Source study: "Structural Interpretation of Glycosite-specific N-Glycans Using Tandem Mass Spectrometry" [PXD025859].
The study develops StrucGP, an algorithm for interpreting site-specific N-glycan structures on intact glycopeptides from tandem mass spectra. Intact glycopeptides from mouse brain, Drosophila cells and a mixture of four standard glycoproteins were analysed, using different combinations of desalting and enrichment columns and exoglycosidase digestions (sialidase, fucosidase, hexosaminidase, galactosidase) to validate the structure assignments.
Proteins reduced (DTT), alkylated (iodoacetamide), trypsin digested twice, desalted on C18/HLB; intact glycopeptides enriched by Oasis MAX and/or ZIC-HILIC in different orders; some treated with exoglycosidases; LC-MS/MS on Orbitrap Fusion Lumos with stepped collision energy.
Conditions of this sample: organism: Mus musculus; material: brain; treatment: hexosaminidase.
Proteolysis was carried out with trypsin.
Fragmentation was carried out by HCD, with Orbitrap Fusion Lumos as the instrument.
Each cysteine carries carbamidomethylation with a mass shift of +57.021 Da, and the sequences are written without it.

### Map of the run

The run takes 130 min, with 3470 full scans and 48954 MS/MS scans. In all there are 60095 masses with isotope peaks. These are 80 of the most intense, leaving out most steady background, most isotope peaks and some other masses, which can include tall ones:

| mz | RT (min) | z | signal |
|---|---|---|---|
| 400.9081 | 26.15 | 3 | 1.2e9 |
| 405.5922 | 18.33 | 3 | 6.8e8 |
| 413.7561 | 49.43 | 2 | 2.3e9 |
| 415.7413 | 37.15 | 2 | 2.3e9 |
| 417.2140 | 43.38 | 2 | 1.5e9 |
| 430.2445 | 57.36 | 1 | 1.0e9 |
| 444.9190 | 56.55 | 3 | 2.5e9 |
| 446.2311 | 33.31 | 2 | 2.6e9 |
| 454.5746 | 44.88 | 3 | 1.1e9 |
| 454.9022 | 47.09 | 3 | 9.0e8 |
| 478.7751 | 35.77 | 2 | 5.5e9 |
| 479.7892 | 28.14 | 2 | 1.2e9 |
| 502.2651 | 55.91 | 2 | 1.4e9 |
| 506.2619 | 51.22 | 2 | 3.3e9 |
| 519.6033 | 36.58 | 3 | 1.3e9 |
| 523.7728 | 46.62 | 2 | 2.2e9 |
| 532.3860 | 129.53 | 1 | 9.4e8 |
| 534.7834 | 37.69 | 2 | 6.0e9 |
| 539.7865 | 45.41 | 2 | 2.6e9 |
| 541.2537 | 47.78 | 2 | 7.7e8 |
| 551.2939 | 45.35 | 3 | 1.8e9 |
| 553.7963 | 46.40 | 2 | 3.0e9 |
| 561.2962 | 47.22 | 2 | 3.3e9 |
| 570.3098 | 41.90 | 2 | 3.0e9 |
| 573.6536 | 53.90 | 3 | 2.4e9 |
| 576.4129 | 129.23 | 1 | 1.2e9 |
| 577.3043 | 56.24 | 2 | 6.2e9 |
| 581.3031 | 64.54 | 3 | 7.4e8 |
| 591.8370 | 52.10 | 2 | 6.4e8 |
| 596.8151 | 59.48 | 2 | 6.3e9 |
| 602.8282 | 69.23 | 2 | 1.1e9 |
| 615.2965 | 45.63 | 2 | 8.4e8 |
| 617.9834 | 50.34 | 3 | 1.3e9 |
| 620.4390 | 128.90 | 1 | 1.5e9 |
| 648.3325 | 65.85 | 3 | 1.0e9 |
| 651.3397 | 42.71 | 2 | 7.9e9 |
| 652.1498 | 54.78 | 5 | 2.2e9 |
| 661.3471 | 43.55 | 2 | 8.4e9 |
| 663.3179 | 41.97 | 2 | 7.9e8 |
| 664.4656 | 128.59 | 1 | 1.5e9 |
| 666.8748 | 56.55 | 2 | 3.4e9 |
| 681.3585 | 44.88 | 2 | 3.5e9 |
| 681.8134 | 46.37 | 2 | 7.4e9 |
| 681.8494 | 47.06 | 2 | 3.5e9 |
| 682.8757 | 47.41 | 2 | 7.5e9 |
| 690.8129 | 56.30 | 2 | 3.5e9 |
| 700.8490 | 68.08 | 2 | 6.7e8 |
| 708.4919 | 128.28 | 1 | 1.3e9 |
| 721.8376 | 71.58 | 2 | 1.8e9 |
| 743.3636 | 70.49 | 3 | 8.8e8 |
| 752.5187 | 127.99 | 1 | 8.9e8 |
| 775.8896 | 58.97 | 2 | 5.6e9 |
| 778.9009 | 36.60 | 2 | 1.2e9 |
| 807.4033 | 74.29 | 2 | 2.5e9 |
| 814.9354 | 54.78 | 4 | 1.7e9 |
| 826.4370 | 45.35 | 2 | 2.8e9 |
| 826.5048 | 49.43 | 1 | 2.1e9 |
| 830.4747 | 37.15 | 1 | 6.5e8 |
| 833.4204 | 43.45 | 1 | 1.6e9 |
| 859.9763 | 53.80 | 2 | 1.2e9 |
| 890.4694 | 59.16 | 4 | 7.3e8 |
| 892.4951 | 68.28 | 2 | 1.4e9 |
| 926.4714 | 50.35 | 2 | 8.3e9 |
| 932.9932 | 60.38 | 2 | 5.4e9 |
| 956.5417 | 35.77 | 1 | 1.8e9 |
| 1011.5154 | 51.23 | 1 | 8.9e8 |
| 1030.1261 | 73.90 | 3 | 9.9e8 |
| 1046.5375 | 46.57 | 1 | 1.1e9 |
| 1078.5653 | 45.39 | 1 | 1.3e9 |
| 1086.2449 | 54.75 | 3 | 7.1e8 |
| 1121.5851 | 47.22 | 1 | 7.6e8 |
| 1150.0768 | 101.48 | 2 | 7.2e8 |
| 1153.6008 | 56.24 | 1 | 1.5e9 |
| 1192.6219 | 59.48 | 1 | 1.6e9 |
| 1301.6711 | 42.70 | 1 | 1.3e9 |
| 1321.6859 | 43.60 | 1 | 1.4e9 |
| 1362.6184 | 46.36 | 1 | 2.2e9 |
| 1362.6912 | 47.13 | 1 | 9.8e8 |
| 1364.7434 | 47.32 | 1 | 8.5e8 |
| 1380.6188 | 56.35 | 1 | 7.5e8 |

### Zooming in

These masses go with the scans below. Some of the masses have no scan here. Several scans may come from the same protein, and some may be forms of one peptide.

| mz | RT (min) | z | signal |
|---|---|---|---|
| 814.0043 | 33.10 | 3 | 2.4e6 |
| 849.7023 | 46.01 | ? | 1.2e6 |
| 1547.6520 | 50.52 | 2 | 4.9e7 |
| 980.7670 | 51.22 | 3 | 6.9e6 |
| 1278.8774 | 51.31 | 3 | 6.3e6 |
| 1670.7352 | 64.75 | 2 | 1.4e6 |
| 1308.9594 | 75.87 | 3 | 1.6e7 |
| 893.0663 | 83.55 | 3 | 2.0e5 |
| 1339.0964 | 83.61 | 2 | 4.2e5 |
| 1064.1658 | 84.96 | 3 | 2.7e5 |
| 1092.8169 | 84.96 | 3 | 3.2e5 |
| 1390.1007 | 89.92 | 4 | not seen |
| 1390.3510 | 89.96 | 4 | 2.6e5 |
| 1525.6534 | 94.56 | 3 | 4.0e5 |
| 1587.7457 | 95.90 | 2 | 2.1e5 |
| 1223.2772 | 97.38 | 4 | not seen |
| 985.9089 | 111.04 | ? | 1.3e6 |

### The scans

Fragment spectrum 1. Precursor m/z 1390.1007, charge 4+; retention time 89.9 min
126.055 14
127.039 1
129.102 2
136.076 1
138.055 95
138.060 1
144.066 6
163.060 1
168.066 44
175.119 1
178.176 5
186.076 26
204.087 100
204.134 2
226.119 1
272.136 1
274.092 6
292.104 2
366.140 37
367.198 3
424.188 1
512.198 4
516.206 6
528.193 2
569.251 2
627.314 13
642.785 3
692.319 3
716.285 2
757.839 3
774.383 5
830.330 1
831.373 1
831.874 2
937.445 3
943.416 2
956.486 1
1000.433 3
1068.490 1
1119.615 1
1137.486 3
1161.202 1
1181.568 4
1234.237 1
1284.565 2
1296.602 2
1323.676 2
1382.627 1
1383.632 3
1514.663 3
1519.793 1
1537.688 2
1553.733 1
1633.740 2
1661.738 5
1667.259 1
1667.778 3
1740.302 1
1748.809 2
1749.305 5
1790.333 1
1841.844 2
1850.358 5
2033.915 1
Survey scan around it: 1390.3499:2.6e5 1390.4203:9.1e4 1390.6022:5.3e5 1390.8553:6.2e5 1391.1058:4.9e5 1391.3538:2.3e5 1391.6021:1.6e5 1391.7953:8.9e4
Marked peaks: y2+ +GK = 204.134, y3+ +Y = 367.198, y5+ +PY = 627.314, y6+ +F = 774.383, y7+ +Y = 937.445, y8+ +M = 1068.490, y9+ +L = 1181.568, y10+ +D = 1296.602, y13+ +GSI = 1553.733, y14+ +N = 1667.778, b2+ +RD = 272.136, b4+ +ED = 516.206, b6+ +AE = 716.285, b7+ +N = 830.330, b8+ +L = 943.416, b9+ +G = 1000.433, b10+ +H = 1137.486, b10++ = 569.251, b11+ +F = 1284.565, b11++ = 642.785, b12+ +V = 1383.632, b12++ = 692.319, b13+ +M = 1514.663, b13++ = 757.839, b14+ +F = 1661.738, b14++ = 831.373, y1-H2O+ = 129.102, a14+ = 1633.740, HexNAc fragment = 138.055, HexNAc fragment = 144.066, HexNAc-2H2O = 168.066, HexNAc-H2O = 186.076, HexNAc = 204.087, HexHexNAc = 366.140, HexHexNAcFuc = 512.198, Hex2HexNAc = 528.193, Y0++ = 1748.809, Y1++ = 1850.358, internal PYY = 424.188, immonium Y = 136.076, b14++ 13C = 831.874, Y0++ 13C = 1749.305
Proposed sequence: RDEDAENLGHFVMFPANGSIDLMYFPYYGK plus an N-glycan near 2061 Da; its composition is open
Chance of being right: 90%

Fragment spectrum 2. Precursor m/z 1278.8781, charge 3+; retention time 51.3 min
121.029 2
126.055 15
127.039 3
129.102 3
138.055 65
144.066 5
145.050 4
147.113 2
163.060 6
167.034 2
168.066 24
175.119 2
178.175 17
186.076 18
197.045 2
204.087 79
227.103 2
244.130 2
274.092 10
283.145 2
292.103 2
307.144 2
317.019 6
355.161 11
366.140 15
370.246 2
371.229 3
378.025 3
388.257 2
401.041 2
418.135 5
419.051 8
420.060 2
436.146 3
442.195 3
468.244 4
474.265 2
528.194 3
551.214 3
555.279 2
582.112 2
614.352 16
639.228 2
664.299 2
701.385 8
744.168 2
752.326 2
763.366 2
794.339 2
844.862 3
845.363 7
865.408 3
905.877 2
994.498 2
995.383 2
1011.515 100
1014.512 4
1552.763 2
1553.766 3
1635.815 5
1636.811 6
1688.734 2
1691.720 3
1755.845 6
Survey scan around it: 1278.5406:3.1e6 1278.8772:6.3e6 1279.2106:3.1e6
Marked peaks: -
Proposed sequence: unknown

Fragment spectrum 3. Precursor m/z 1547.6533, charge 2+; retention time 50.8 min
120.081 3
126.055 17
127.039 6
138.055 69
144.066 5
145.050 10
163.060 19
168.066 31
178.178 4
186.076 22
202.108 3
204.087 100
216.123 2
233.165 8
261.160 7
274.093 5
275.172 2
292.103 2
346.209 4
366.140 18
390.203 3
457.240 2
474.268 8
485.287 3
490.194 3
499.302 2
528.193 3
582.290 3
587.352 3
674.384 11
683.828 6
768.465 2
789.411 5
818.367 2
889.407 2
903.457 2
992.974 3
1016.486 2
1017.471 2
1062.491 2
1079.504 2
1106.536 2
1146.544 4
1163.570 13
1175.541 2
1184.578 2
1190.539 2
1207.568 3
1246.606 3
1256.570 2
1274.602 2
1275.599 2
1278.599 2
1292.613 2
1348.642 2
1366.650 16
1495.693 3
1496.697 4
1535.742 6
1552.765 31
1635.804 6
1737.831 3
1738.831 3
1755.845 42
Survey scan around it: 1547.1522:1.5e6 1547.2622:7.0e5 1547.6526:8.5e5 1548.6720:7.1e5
Marked peaks: y2+ +QK = 275.172, y3+ +A = 346.209, y4+ +Q = 474.268, y5+ +I = 587.352, y6+ +S = 674.384, y7+ +D = 789.411, y8+ +N = 903.457, y10+ +PY = 1163.570, y10++ = 582.290, y11+ +E = 1292.613, b2+ +FL = 261.160, b3+ +E = 390.203, b9+ = 1079.504, b10+ +Q = 1207.568, b11+ +A = 1278.599, y4-NH3+ = 457.240, y10-NH3+ = 1146.544, y11-H2O+ = 1274.602, b10-NH3+ = 1190.539, a2+ = 233.165, HexNAc fragment = 138.055, HexNAc fragment = 144.066, HexNAc-2H2O = 168.066, HexNAc-H2O = 186.076, HexNAc = 204.087, HexHexNAc = 366.140, Hex2HexNAc = 528.193, Y0+ = 1552.765, Y1+ = 1755.845, internal PYND = 490.194, immonium F = 120.081, y11-H2O+ 13C = 1275.599
Proposed sequence: FLEPYNDSIQAQK with an N-glycan of about 1541 Da, composition not settled, taking the precursor as the M+1 isotope peak
Chance of being right: 90%

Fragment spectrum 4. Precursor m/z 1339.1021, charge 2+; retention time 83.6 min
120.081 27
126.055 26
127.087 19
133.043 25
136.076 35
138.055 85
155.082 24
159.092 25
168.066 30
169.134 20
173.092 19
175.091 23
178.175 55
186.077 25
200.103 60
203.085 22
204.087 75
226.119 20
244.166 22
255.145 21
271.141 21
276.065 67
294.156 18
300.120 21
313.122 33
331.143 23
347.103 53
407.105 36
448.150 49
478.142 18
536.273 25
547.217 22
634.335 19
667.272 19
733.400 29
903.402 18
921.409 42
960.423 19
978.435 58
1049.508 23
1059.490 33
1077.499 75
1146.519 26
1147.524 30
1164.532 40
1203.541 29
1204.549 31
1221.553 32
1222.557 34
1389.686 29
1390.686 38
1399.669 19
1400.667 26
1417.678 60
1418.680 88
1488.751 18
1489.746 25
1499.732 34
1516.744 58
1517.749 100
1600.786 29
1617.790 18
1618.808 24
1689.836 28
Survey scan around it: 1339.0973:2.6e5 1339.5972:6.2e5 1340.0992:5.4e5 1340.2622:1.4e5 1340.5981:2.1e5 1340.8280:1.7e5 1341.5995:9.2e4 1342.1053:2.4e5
Marked peaks: y2+ +MY = 313.122, b8+ = 921.409, b9+ +G = 978.435, b10+ +V = 1077.499, b11+ +S = 1164.532, b12+ +G = 1221.553, b14+ +PV = 1417.678, b15+ +V = 1516.744, b16+ +T = 1617.790, b23++ = 1147.524, b3-H2O+ = 300.120, b6-H2O+ = 667.272, b8-H2O+ = 903.402, b9-H2O+ = 960.423, b10-H2O+ = 1059.490, b11-H2O+ = 1146.519, b12-H2O+ = 1203.541, b14-H2O+ = 1399.669, a10+ = 1049.508, a14+ = 1389.686, a15+ = 1488.751, internal AGA = 200.103, internal AGAA = 271.141, internal VHG = 294.156, internal MAGA = 331.143, internal ACD = 347.103, internal CDM = 407.105, internal TACD = 448.150, internal ACDM = 478.142, immonium F = 120.081, immonium C(cam) = 133.043, immonium Y = 136.076, b12-H2O+ 13C = 1204.549, b12+ 13C = 1222.557, a14+ 13C = 1390.686, b14-H2O+ 13C = 1400.667, b14+ 13C = 1418.680, a15+ 13C = 1489.746, b15+ 13C = 1517.749
Proposed sequence: ESTFGYVHGVSGPVVTACDMAGAAMY
Chance of being right: 90%

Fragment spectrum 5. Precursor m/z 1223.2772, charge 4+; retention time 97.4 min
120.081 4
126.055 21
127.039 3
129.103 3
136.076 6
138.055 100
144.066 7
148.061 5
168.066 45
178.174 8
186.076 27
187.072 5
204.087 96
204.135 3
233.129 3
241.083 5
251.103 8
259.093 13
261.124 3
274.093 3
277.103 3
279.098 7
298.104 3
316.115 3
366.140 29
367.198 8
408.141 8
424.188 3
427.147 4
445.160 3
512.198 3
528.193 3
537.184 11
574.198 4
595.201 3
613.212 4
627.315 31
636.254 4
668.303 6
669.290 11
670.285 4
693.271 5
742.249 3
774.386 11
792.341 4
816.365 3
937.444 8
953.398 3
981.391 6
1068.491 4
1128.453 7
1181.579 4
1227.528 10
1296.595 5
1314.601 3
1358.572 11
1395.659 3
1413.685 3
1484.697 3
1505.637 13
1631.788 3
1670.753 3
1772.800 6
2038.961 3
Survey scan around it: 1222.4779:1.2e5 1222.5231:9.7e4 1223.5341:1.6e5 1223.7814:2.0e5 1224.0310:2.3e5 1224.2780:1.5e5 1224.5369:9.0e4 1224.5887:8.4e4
Marked peaks: -
Proposed sequence: unassigned

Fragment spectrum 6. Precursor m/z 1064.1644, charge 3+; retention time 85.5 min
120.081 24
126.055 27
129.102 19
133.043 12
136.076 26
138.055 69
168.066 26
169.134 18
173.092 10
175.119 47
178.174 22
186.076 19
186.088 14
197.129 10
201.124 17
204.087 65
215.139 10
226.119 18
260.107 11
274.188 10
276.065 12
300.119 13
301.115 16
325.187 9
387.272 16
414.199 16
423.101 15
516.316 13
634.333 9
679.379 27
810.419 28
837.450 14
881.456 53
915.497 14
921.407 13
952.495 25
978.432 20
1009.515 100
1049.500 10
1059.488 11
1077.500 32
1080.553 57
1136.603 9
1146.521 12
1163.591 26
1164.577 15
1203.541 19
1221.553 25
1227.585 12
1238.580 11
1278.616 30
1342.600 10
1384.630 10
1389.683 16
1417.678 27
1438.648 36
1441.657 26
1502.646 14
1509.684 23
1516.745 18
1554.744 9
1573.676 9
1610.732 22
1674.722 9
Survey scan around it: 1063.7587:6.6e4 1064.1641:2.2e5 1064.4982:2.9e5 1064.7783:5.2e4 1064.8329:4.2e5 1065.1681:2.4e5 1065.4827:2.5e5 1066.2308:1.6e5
Against scan 4, the neutral mass is about 513.28 Da heavier. Recurring here: scan 4's b8+, b9+, b10+, b12+, b14+ and b15+.
Marked peaks: y1+ +R = 175.119, y2+ +V = 274.188, y3+ +L = 387.272, y4+ +E = 516.316, y5+ +Y = 679.379, y6+ +M = 810.419, y7+ +A = 881.456, y8+ +A = 952.495, y9+ +G = 1009.515, y10+ +A = 1080.553, y11+ +M[Oxidation] = 1227.585, y13+ +CD = 1502.646, y14+ +A = 1573.676, y15+ +T = 1674.722, b8+ = 921.407, b9+ +G = 978.432, b10+ +V = 1077.500, b12+ +SG = 1221.553, b14+ +PV = 1417.678, b15+ +V = 1516.745, y11-CH4SO+ = 1163.591, y12-CH4SO+ = 1278.616, y13-CH4SO+ = 1438.648, y14-CH4SO+ = 1509.684, y15-CH4SO+ = 1610.732, b3-H2O+ = 300.119, b10-H2O+ = 1059.488, b11-H2O+ = 1146.521, b12-H2O+ = 1203.541, a10+ = 1049.500, a14+ = 1389.683, internal PV-CO = 169.134, internal TA = 173.092, internal PV = 197.129, internal VT = 201.124, internal CD = 276.065, internal CDM[Oxidation] = 423.101, immonium F = 120.081, immonium C(cam) = 133.043, immonium Y = 136.076
Proposed sequence: ESTFGYVHGVSGPVVTACDM[Oxidation]AGAAMYELVR
Chance of being right: 99%

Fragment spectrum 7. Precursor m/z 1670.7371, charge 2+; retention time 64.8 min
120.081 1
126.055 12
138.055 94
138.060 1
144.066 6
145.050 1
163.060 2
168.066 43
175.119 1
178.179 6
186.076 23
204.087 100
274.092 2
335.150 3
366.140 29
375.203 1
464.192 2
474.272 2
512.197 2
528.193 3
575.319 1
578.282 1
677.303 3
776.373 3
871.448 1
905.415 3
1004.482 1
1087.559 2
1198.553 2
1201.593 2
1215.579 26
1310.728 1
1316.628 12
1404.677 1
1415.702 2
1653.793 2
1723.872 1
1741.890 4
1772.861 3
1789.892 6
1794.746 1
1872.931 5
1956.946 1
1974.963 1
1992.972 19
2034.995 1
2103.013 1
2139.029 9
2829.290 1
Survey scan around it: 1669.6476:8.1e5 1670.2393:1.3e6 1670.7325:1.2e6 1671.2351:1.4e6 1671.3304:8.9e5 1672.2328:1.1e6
Marked peaks: y1+ +R = 175.119, y2+ +C = 335.150, y3+ +E = 464.192, y5+ +NV = 677.303, y6+ +V = 776.373, y7+ +E = 905.415, y8+ +V = 1004.482, y10+ +PN = 1215.579, y11+ +T = 1316.628, y12+ +V = 1415.702, b3+ +FLN = 375.203, b4+ +V = 474.272, b5+ +T = 575.319, y10-NH3+ = 1198.553, HexNAc fragment = 138.055, HexNAc fragment = 144.066, HexNAc-2H2O = 168.066, HexNAc-H2O = 186.076, HexNAc = 204.087, HexHexNAc = 366.140, HexHexNAcFuc = 512.197, Hex2HexNAc = 528.193, Y0+ = 1789.892, Y1+ = 1992.972, Y1+Fuc+ = 2139.029, immonium F = 120.081
Proposed sequence: FLNVTPNVEVNVECR with an N-glycan of about 1550 Da, composition not settled, taking the precursor as the M+1 isotope peak
Chance of being right: 90%

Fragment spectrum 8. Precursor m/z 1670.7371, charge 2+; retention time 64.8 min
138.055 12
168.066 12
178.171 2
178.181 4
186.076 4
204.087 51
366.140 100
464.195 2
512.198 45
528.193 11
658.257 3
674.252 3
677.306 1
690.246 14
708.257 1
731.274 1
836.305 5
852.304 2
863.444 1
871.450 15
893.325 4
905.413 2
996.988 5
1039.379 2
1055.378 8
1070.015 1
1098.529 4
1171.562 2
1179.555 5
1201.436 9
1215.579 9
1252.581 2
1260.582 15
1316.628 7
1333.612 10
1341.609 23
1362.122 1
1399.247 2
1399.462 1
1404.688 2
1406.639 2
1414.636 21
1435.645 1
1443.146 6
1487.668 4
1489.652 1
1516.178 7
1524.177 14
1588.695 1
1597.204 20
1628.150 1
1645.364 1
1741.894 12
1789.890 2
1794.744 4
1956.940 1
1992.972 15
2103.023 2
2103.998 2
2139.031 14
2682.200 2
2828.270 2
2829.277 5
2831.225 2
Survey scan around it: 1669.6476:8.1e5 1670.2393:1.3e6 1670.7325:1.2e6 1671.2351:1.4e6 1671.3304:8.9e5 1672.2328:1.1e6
Marked peaks: y3+ +ECR = 464.195, y5+ +NV = 677.306, y7+ +EV = 905.413, y10+ +PNV = 1215.579, y11+ +T = 1316.628, HexNAc fragment = 138.055, HexNAc-2H2O = 168.066, HexNAc-H2O = 186.076, HexNAc = 204.087, HexHexNAc = 366.140, HexHexNAcFuc = 512.198, Hex2HexNAc = 528.193, Y1++ = 996.988, Y1+Fuc++ = 1070.015, Y2++ = 1098.529, Y2+Fuc++ = 1171.562, Y3++ = 1179.555, Y4++ = 1260.582, Y5++ = 1341.609, Y0+ = 1789.890, Y1+ = 1992.972, Y1+Fuc+ = 2139.031, Y5+ = 2682.200
Proposed sequence: FLNVTPNVEVNVECR plus an N-glycan near 1550 Da; its composition is open, taking the precursor as the M+1 isotope peak
Chance of being right: 90%

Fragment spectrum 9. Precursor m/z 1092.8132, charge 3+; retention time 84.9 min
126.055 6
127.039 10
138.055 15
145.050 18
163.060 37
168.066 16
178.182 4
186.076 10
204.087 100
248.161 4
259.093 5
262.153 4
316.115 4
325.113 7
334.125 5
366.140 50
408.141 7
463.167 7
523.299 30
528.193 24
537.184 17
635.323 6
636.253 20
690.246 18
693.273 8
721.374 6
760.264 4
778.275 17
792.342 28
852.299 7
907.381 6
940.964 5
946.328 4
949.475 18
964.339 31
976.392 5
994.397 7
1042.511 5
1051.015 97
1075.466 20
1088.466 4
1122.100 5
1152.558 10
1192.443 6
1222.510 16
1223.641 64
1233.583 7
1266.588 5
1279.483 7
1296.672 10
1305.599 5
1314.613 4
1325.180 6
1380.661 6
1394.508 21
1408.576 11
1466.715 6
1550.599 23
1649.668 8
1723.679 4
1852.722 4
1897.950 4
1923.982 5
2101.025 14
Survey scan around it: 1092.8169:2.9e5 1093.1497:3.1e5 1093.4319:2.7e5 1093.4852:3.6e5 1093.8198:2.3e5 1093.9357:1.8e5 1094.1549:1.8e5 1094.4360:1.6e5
Marked peaks: -
Proposed sequence: no confident match

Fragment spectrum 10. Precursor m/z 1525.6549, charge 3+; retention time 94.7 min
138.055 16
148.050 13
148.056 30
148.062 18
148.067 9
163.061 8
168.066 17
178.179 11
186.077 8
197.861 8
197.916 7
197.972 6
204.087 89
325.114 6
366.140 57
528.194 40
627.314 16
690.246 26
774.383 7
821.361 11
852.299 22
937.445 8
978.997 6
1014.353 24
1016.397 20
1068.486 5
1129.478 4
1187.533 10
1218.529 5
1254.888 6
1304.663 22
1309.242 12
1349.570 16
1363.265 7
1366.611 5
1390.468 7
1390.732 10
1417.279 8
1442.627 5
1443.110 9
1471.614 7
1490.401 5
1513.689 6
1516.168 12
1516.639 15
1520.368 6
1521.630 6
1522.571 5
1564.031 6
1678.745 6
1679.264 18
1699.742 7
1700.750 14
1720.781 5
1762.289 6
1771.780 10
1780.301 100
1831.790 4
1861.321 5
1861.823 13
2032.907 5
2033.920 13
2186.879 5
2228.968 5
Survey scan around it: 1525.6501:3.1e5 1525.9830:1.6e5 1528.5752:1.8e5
Marked peaks: -
Proposed sequence: unassigned

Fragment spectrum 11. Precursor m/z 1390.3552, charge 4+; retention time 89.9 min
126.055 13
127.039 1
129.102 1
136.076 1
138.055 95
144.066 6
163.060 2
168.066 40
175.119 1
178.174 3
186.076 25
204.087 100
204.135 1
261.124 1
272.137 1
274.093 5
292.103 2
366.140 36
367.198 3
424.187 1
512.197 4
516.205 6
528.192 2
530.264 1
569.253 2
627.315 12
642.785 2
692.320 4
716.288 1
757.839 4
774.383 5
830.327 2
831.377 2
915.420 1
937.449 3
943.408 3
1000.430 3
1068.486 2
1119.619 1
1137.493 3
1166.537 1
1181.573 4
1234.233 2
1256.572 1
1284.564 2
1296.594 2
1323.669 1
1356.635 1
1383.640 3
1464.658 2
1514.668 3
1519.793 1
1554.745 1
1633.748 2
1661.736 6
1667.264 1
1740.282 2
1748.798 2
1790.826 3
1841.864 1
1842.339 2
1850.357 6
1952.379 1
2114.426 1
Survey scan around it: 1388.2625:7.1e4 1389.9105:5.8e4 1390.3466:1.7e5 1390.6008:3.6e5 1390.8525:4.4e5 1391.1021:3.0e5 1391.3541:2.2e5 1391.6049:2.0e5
Marked peaks: y2+ +GK = 204.135, y3+ +Y = 367.198, y4+ +Y = 530.264, y5+ +P = 627.315, y6+ +F = 774.383, y7+ +Y = 937.449, y8+ +M = 1068.486, y9+ +L = 1181.573, y10+ +D = 1296.594, b2+ +RD = 272.137, b4+ +ED = 516.205, b6+ +AE = 716.288, b7+ +N = 830.327, b8+ +L = 943.408, b9+ +G = 1000.430, b10+ +H = 1137.493, b10++ = 569.253, b11+ +F = 1284.564, b11++ = 642.785, b12+ +V = 1383.640, b12++ = 692.320, b13+ +M = 1514.668, b13++ = 757.839, b14+ +F = 1661.736, b14++ = 831.377, b16++ +PA = 915.420, y1-H2O+ = 129.102, a11+ = 1256.572, a14+ = 1633.748, HexNAc fragment = 138.055, HexNAc fragment = 144.066, HexNAc-2H2O = 168.066, HexNAc-H2O = 186.076, HexNAc = 204.087, HexHexNAc = 366.140, HexHexNAcFuc = 512.197, Hex2HexNAc = 528.192, Y0++ = 1748.798, Y1++ = 1850.357, internal PY = 261.124, internal PYY = 424.187, immonium Y = 136.076
Proposed sequence: RDEDAENLGHFVMFPANGSIDLMYFPYYGK with an N-glycan of about 2061 Da, composition not settled, taking the precursor as the M+1 isotope peak
Chance of being right: 90%

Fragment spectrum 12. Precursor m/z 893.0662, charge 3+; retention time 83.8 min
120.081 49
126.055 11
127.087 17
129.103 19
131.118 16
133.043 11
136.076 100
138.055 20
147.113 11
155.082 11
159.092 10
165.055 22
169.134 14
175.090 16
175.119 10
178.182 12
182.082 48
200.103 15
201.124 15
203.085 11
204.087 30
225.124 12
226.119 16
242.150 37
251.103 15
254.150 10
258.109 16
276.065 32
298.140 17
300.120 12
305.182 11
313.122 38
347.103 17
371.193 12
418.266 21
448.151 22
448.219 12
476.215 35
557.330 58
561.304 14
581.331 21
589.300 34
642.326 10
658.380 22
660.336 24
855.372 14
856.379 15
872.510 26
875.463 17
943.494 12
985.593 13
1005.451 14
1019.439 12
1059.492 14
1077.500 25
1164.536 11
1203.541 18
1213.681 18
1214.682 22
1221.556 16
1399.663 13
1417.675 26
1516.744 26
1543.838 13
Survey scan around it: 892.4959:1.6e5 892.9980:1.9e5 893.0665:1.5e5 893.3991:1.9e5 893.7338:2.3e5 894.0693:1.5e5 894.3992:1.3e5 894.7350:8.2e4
The same neutral mass as scan 4, in a different charge state and at about the same time. The peaks in common include that scan's b10+, b11+, b12+, b14+, b15+ and y2+.
Marked peaks: y1+ +Y = 182.082, y2+ +M = 313.122, b10+ = 1077.500, b11+ +S = 1164.536, b12+ +G = 1221.556, b14+ +PV = 1417.675, b15+ +V = 1516.744, b3-H2O+ = 300.120, b10-H2O+ = 1059.492, b12-H2O+ = 1203.541, b14-H2O+ = 1399.663, internal AGA = 200.103, internal GPV = 254.150, internal ACD = 347.103, internal TACD = 448.151, immonium F = 120.081, immonium C(cam) = 133.043, immonium Y = 136.076
Proposed sequence: ESTFGYVHGVSGPVVTACDMAGAAMY
Chance of being right: 90%

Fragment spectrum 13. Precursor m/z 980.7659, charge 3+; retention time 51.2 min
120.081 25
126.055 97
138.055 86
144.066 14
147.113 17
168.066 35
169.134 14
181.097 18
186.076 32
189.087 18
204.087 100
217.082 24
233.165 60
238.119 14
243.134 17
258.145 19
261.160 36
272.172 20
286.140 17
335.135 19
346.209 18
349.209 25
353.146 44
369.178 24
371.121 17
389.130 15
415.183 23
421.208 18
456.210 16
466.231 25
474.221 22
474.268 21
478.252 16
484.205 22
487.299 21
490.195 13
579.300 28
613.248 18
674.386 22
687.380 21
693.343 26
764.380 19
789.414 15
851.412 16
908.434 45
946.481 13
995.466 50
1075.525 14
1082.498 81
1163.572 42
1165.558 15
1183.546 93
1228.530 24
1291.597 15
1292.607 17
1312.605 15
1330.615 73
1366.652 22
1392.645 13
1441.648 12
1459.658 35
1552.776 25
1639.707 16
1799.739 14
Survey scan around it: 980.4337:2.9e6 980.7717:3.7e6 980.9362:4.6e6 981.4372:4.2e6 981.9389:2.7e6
Marked peaks: -
Proposed sequence: no confident match

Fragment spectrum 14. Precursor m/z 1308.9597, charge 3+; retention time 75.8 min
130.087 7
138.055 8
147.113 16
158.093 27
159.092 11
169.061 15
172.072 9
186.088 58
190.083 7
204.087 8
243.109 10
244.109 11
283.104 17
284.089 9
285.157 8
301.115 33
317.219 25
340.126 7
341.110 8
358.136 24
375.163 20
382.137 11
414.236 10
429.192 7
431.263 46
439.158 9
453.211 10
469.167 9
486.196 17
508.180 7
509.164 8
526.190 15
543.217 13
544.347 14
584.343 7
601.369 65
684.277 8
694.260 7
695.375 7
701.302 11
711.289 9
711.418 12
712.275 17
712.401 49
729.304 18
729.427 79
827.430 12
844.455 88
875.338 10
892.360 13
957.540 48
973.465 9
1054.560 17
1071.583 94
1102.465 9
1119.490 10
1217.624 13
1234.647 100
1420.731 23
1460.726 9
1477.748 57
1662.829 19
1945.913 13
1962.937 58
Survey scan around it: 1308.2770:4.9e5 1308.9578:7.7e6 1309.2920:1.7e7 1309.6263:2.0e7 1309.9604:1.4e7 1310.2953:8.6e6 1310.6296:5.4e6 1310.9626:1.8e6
Marked peaks: y1+ +K = 147.113, y24++ = 1420.731, y25++ +N = 1477.748, y1-NH3+ = 130.087, p++ = 1962.937
Proposed sequence: [Gln->pyro-Glu]-QLQQSDCQNSLMKRVFDTYM[Oxidation]LFFQVNQSASALK
Chance of being right: 35%
Not ruled out: [Gln->pyro-Glu]-QLQQSDCQNSLM[Oxidation]KRVFDTYMLFFQVNQSASALK (25%); DGYISHRELGDCM[Oxidation]RTLGYMPTEMELLEVSQHIK (15%)

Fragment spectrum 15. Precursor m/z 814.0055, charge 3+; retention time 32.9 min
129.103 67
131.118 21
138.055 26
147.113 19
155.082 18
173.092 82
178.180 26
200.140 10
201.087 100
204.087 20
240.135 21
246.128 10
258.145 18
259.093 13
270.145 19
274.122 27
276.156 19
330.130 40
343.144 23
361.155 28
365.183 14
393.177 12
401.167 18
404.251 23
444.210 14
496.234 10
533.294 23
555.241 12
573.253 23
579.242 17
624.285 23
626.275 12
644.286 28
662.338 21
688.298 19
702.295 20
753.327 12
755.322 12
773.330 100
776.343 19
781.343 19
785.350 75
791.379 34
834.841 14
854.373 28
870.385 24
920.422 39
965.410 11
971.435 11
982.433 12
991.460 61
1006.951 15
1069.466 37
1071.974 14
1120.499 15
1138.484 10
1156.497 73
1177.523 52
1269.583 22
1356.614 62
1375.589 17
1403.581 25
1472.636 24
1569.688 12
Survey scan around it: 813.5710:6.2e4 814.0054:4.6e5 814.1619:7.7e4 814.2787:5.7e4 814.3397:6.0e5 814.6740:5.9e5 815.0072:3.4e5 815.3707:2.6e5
Marked peaks: y1+ +K = 147.113, y2+ +E = 276.156, y11+ = 1375.589, y11++ = 688.298, y12+ +P = 1472.636, y13+ +P = 1569.688, y13++ = 785.350, y1-H2O+ = 129.103, y2-H2O+ = 258.145, y13-H2O++ = 776.343, p-H3PO4+++ = 781.343
Proposed sequence: KNNFS[Phospho]AEPPHQNGECYPNEK
Chance of being right: 40%

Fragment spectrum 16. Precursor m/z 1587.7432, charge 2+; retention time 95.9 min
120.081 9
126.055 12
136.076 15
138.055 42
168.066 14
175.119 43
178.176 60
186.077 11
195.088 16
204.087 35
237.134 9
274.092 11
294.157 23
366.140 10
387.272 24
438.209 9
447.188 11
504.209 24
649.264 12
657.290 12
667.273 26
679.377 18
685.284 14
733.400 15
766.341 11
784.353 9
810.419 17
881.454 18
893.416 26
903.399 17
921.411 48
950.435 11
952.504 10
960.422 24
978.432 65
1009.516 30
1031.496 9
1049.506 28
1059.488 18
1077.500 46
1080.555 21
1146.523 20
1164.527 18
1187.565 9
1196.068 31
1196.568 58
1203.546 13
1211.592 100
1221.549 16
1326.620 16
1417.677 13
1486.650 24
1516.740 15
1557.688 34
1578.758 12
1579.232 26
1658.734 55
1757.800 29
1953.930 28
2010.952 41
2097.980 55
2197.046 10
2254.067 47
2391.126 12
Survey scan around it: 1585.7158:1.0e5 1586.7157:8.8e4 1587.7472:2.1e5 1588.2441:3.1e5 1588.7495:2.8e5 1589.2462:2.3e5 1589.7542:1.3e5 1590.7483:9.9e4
Against scan 6, the neutral mass is about 16.00 Da lighter. Shared peaks include scan 6's b15+, y1+, y3+, y5+, y6+, y7+, y9+ and y10+. Shifted by that mass: scan 6's y11+ to 1211.592, y13+ to 1486.650, y14+ to 1557.688, y15+ to 1658.734.
Marked peaks: y1+ +R = 175.119, y3+ +LV = 387.272, y5+ +YE = 679.377, y6+ +M = 810.419, y7+ +A = 881.454, y9+ +GA = 1009.516, y10+ +A = 1080.555, y11+ +M = 1211.592, y12+ +D = 1326.620, y13+ +C = 1486.650, y14+ +A = 1557.688, y15+ +T = 1658.734, y16+ +V = 1757.800, y18+ +PV = 1953.930, y19+ +G = 2010.952, y20+ +S = 2097.980, y21+ +V = 2197.046, y22+ +G = 2254.067, y23+ +H = 2391.126, y23++ = 1196.068, b6+ = 685.284, b7+ +V = 784.353, b8+ +H = 921.411, b9+ +G = 978.432, b10+ +V = 1077.500, b11+ +S = 1164.527, b12+ +G = 1221.549, b14+ +PV = 1417.677, b15+ +V = 1516.740, y23-NH3++ = 1187.565, b4-H2O+ = 447.188, b5-H2O+ = 504.209, b6-H2O+ = 667.273, b7-H2O+ = 766.341, b8-H2O+ = 903.399, b9-H2O+ = 960.422, b10-H2O+ = 1059.488, b11-H2O+ = 1146.523, b12-H2O+ = 1203.546, a6+ = 657.290, a8+ = 893.416, a9+ = 950.435, a10+ = 1049.506, p-NH3++ = 1579.232, internal HG = 195.088, internal VH = 237.134, internal VHG = 294.157, immonium F = 120.081, immonium Y = 136.076, y23++ 13C = 1196.568
Proposed sequence: ESTFGYVHGVSGPVVTACDMAGAAMYELVR
Chance of being right: 99%

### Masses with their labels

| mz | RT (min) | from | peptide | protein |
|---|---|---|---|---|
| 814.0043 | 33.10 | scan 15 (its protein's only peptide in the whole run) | KNNFS[Phospho]AEPPHQNGECYPNEK (only a guess) | HSPH1, if the peptide is right (rests on one peptide) |
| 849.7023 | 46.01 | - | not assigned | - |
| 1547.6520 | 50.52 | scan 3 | FLEPYNDSIQAQK plus an N-glycan near 1541 Da; its composition is open, taking the precursor as the M+1 isotope peak | Atp1b2 |
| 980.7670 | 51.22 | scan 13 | not assigned | - |
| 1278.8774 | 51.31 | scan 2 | not assigned | - |
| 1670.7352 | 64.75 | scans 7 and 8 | FLNVTPNVEVNVECR plus an N-glycan near 1550 Da; its composition is open, taking the precursor as the M+1 isotope peak | Atp1b2 |
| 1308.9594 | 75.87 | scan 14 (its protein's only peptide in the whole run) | [Gln->pyro-Glu]-QLQQSDCQNSLMKRVFDTYM[Oxidation]LFFQVNQSASALK (only a guess) | Dock10, if the peptide is right (rests on one peptide) |
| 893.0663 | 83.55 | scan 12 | ESTFGYVHGVSGPVVTACDMAGAAMY | Atp6v1a |
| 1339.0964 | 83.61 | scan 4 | ESTFGYVHGVSGPVVTACDMAGAAMY | Atp6v1a |
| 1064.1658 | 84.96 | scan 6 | ESTFGYVHGVSGPVVTACDM[Oxidation]AGAAMYELVR | Atp6v1a |
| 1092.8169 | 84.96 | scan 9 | not assigned | - |
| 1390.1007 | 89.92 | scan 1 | RDEDAENLGHFVMFPANGSIDLMYFPYYGK plus an N-glycan near 2061 Da; its composition is open | Atp1b2 |
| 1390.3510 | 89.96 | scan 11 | RDEDAENLGHFVMFPANGSIDLMYFPYYGK carrying about 2061 Da of N-glycan of unsettled composition, taking the precursor as the M+1 isotope peak | Atp1b2 |
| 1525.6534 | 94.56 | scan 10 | not assigned | - |
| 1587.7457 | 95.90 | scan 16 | ESTFGYVHGVSGPVVTACDMAGAAMYELVR | Atp6v1a |
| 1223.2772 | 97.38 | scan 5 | not assigned | - |
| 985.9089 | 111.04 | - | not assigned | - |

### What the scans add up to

- Scans 1, 3, 7, 8 and 11: 3 peptides of Sodium/potassium-transporting ATPase subunit beta-2 (Atp1b2, P14231). These scans cover residues 113-125, 204-233 and 248-262 of its 290 residues.
- Scans 4, 6, 12 and 16: 2 peptides of V-type proton ATPase catalytic subunit A (Atp6v1a, P50516). These scans cover residues 15-44 of its 617 residues.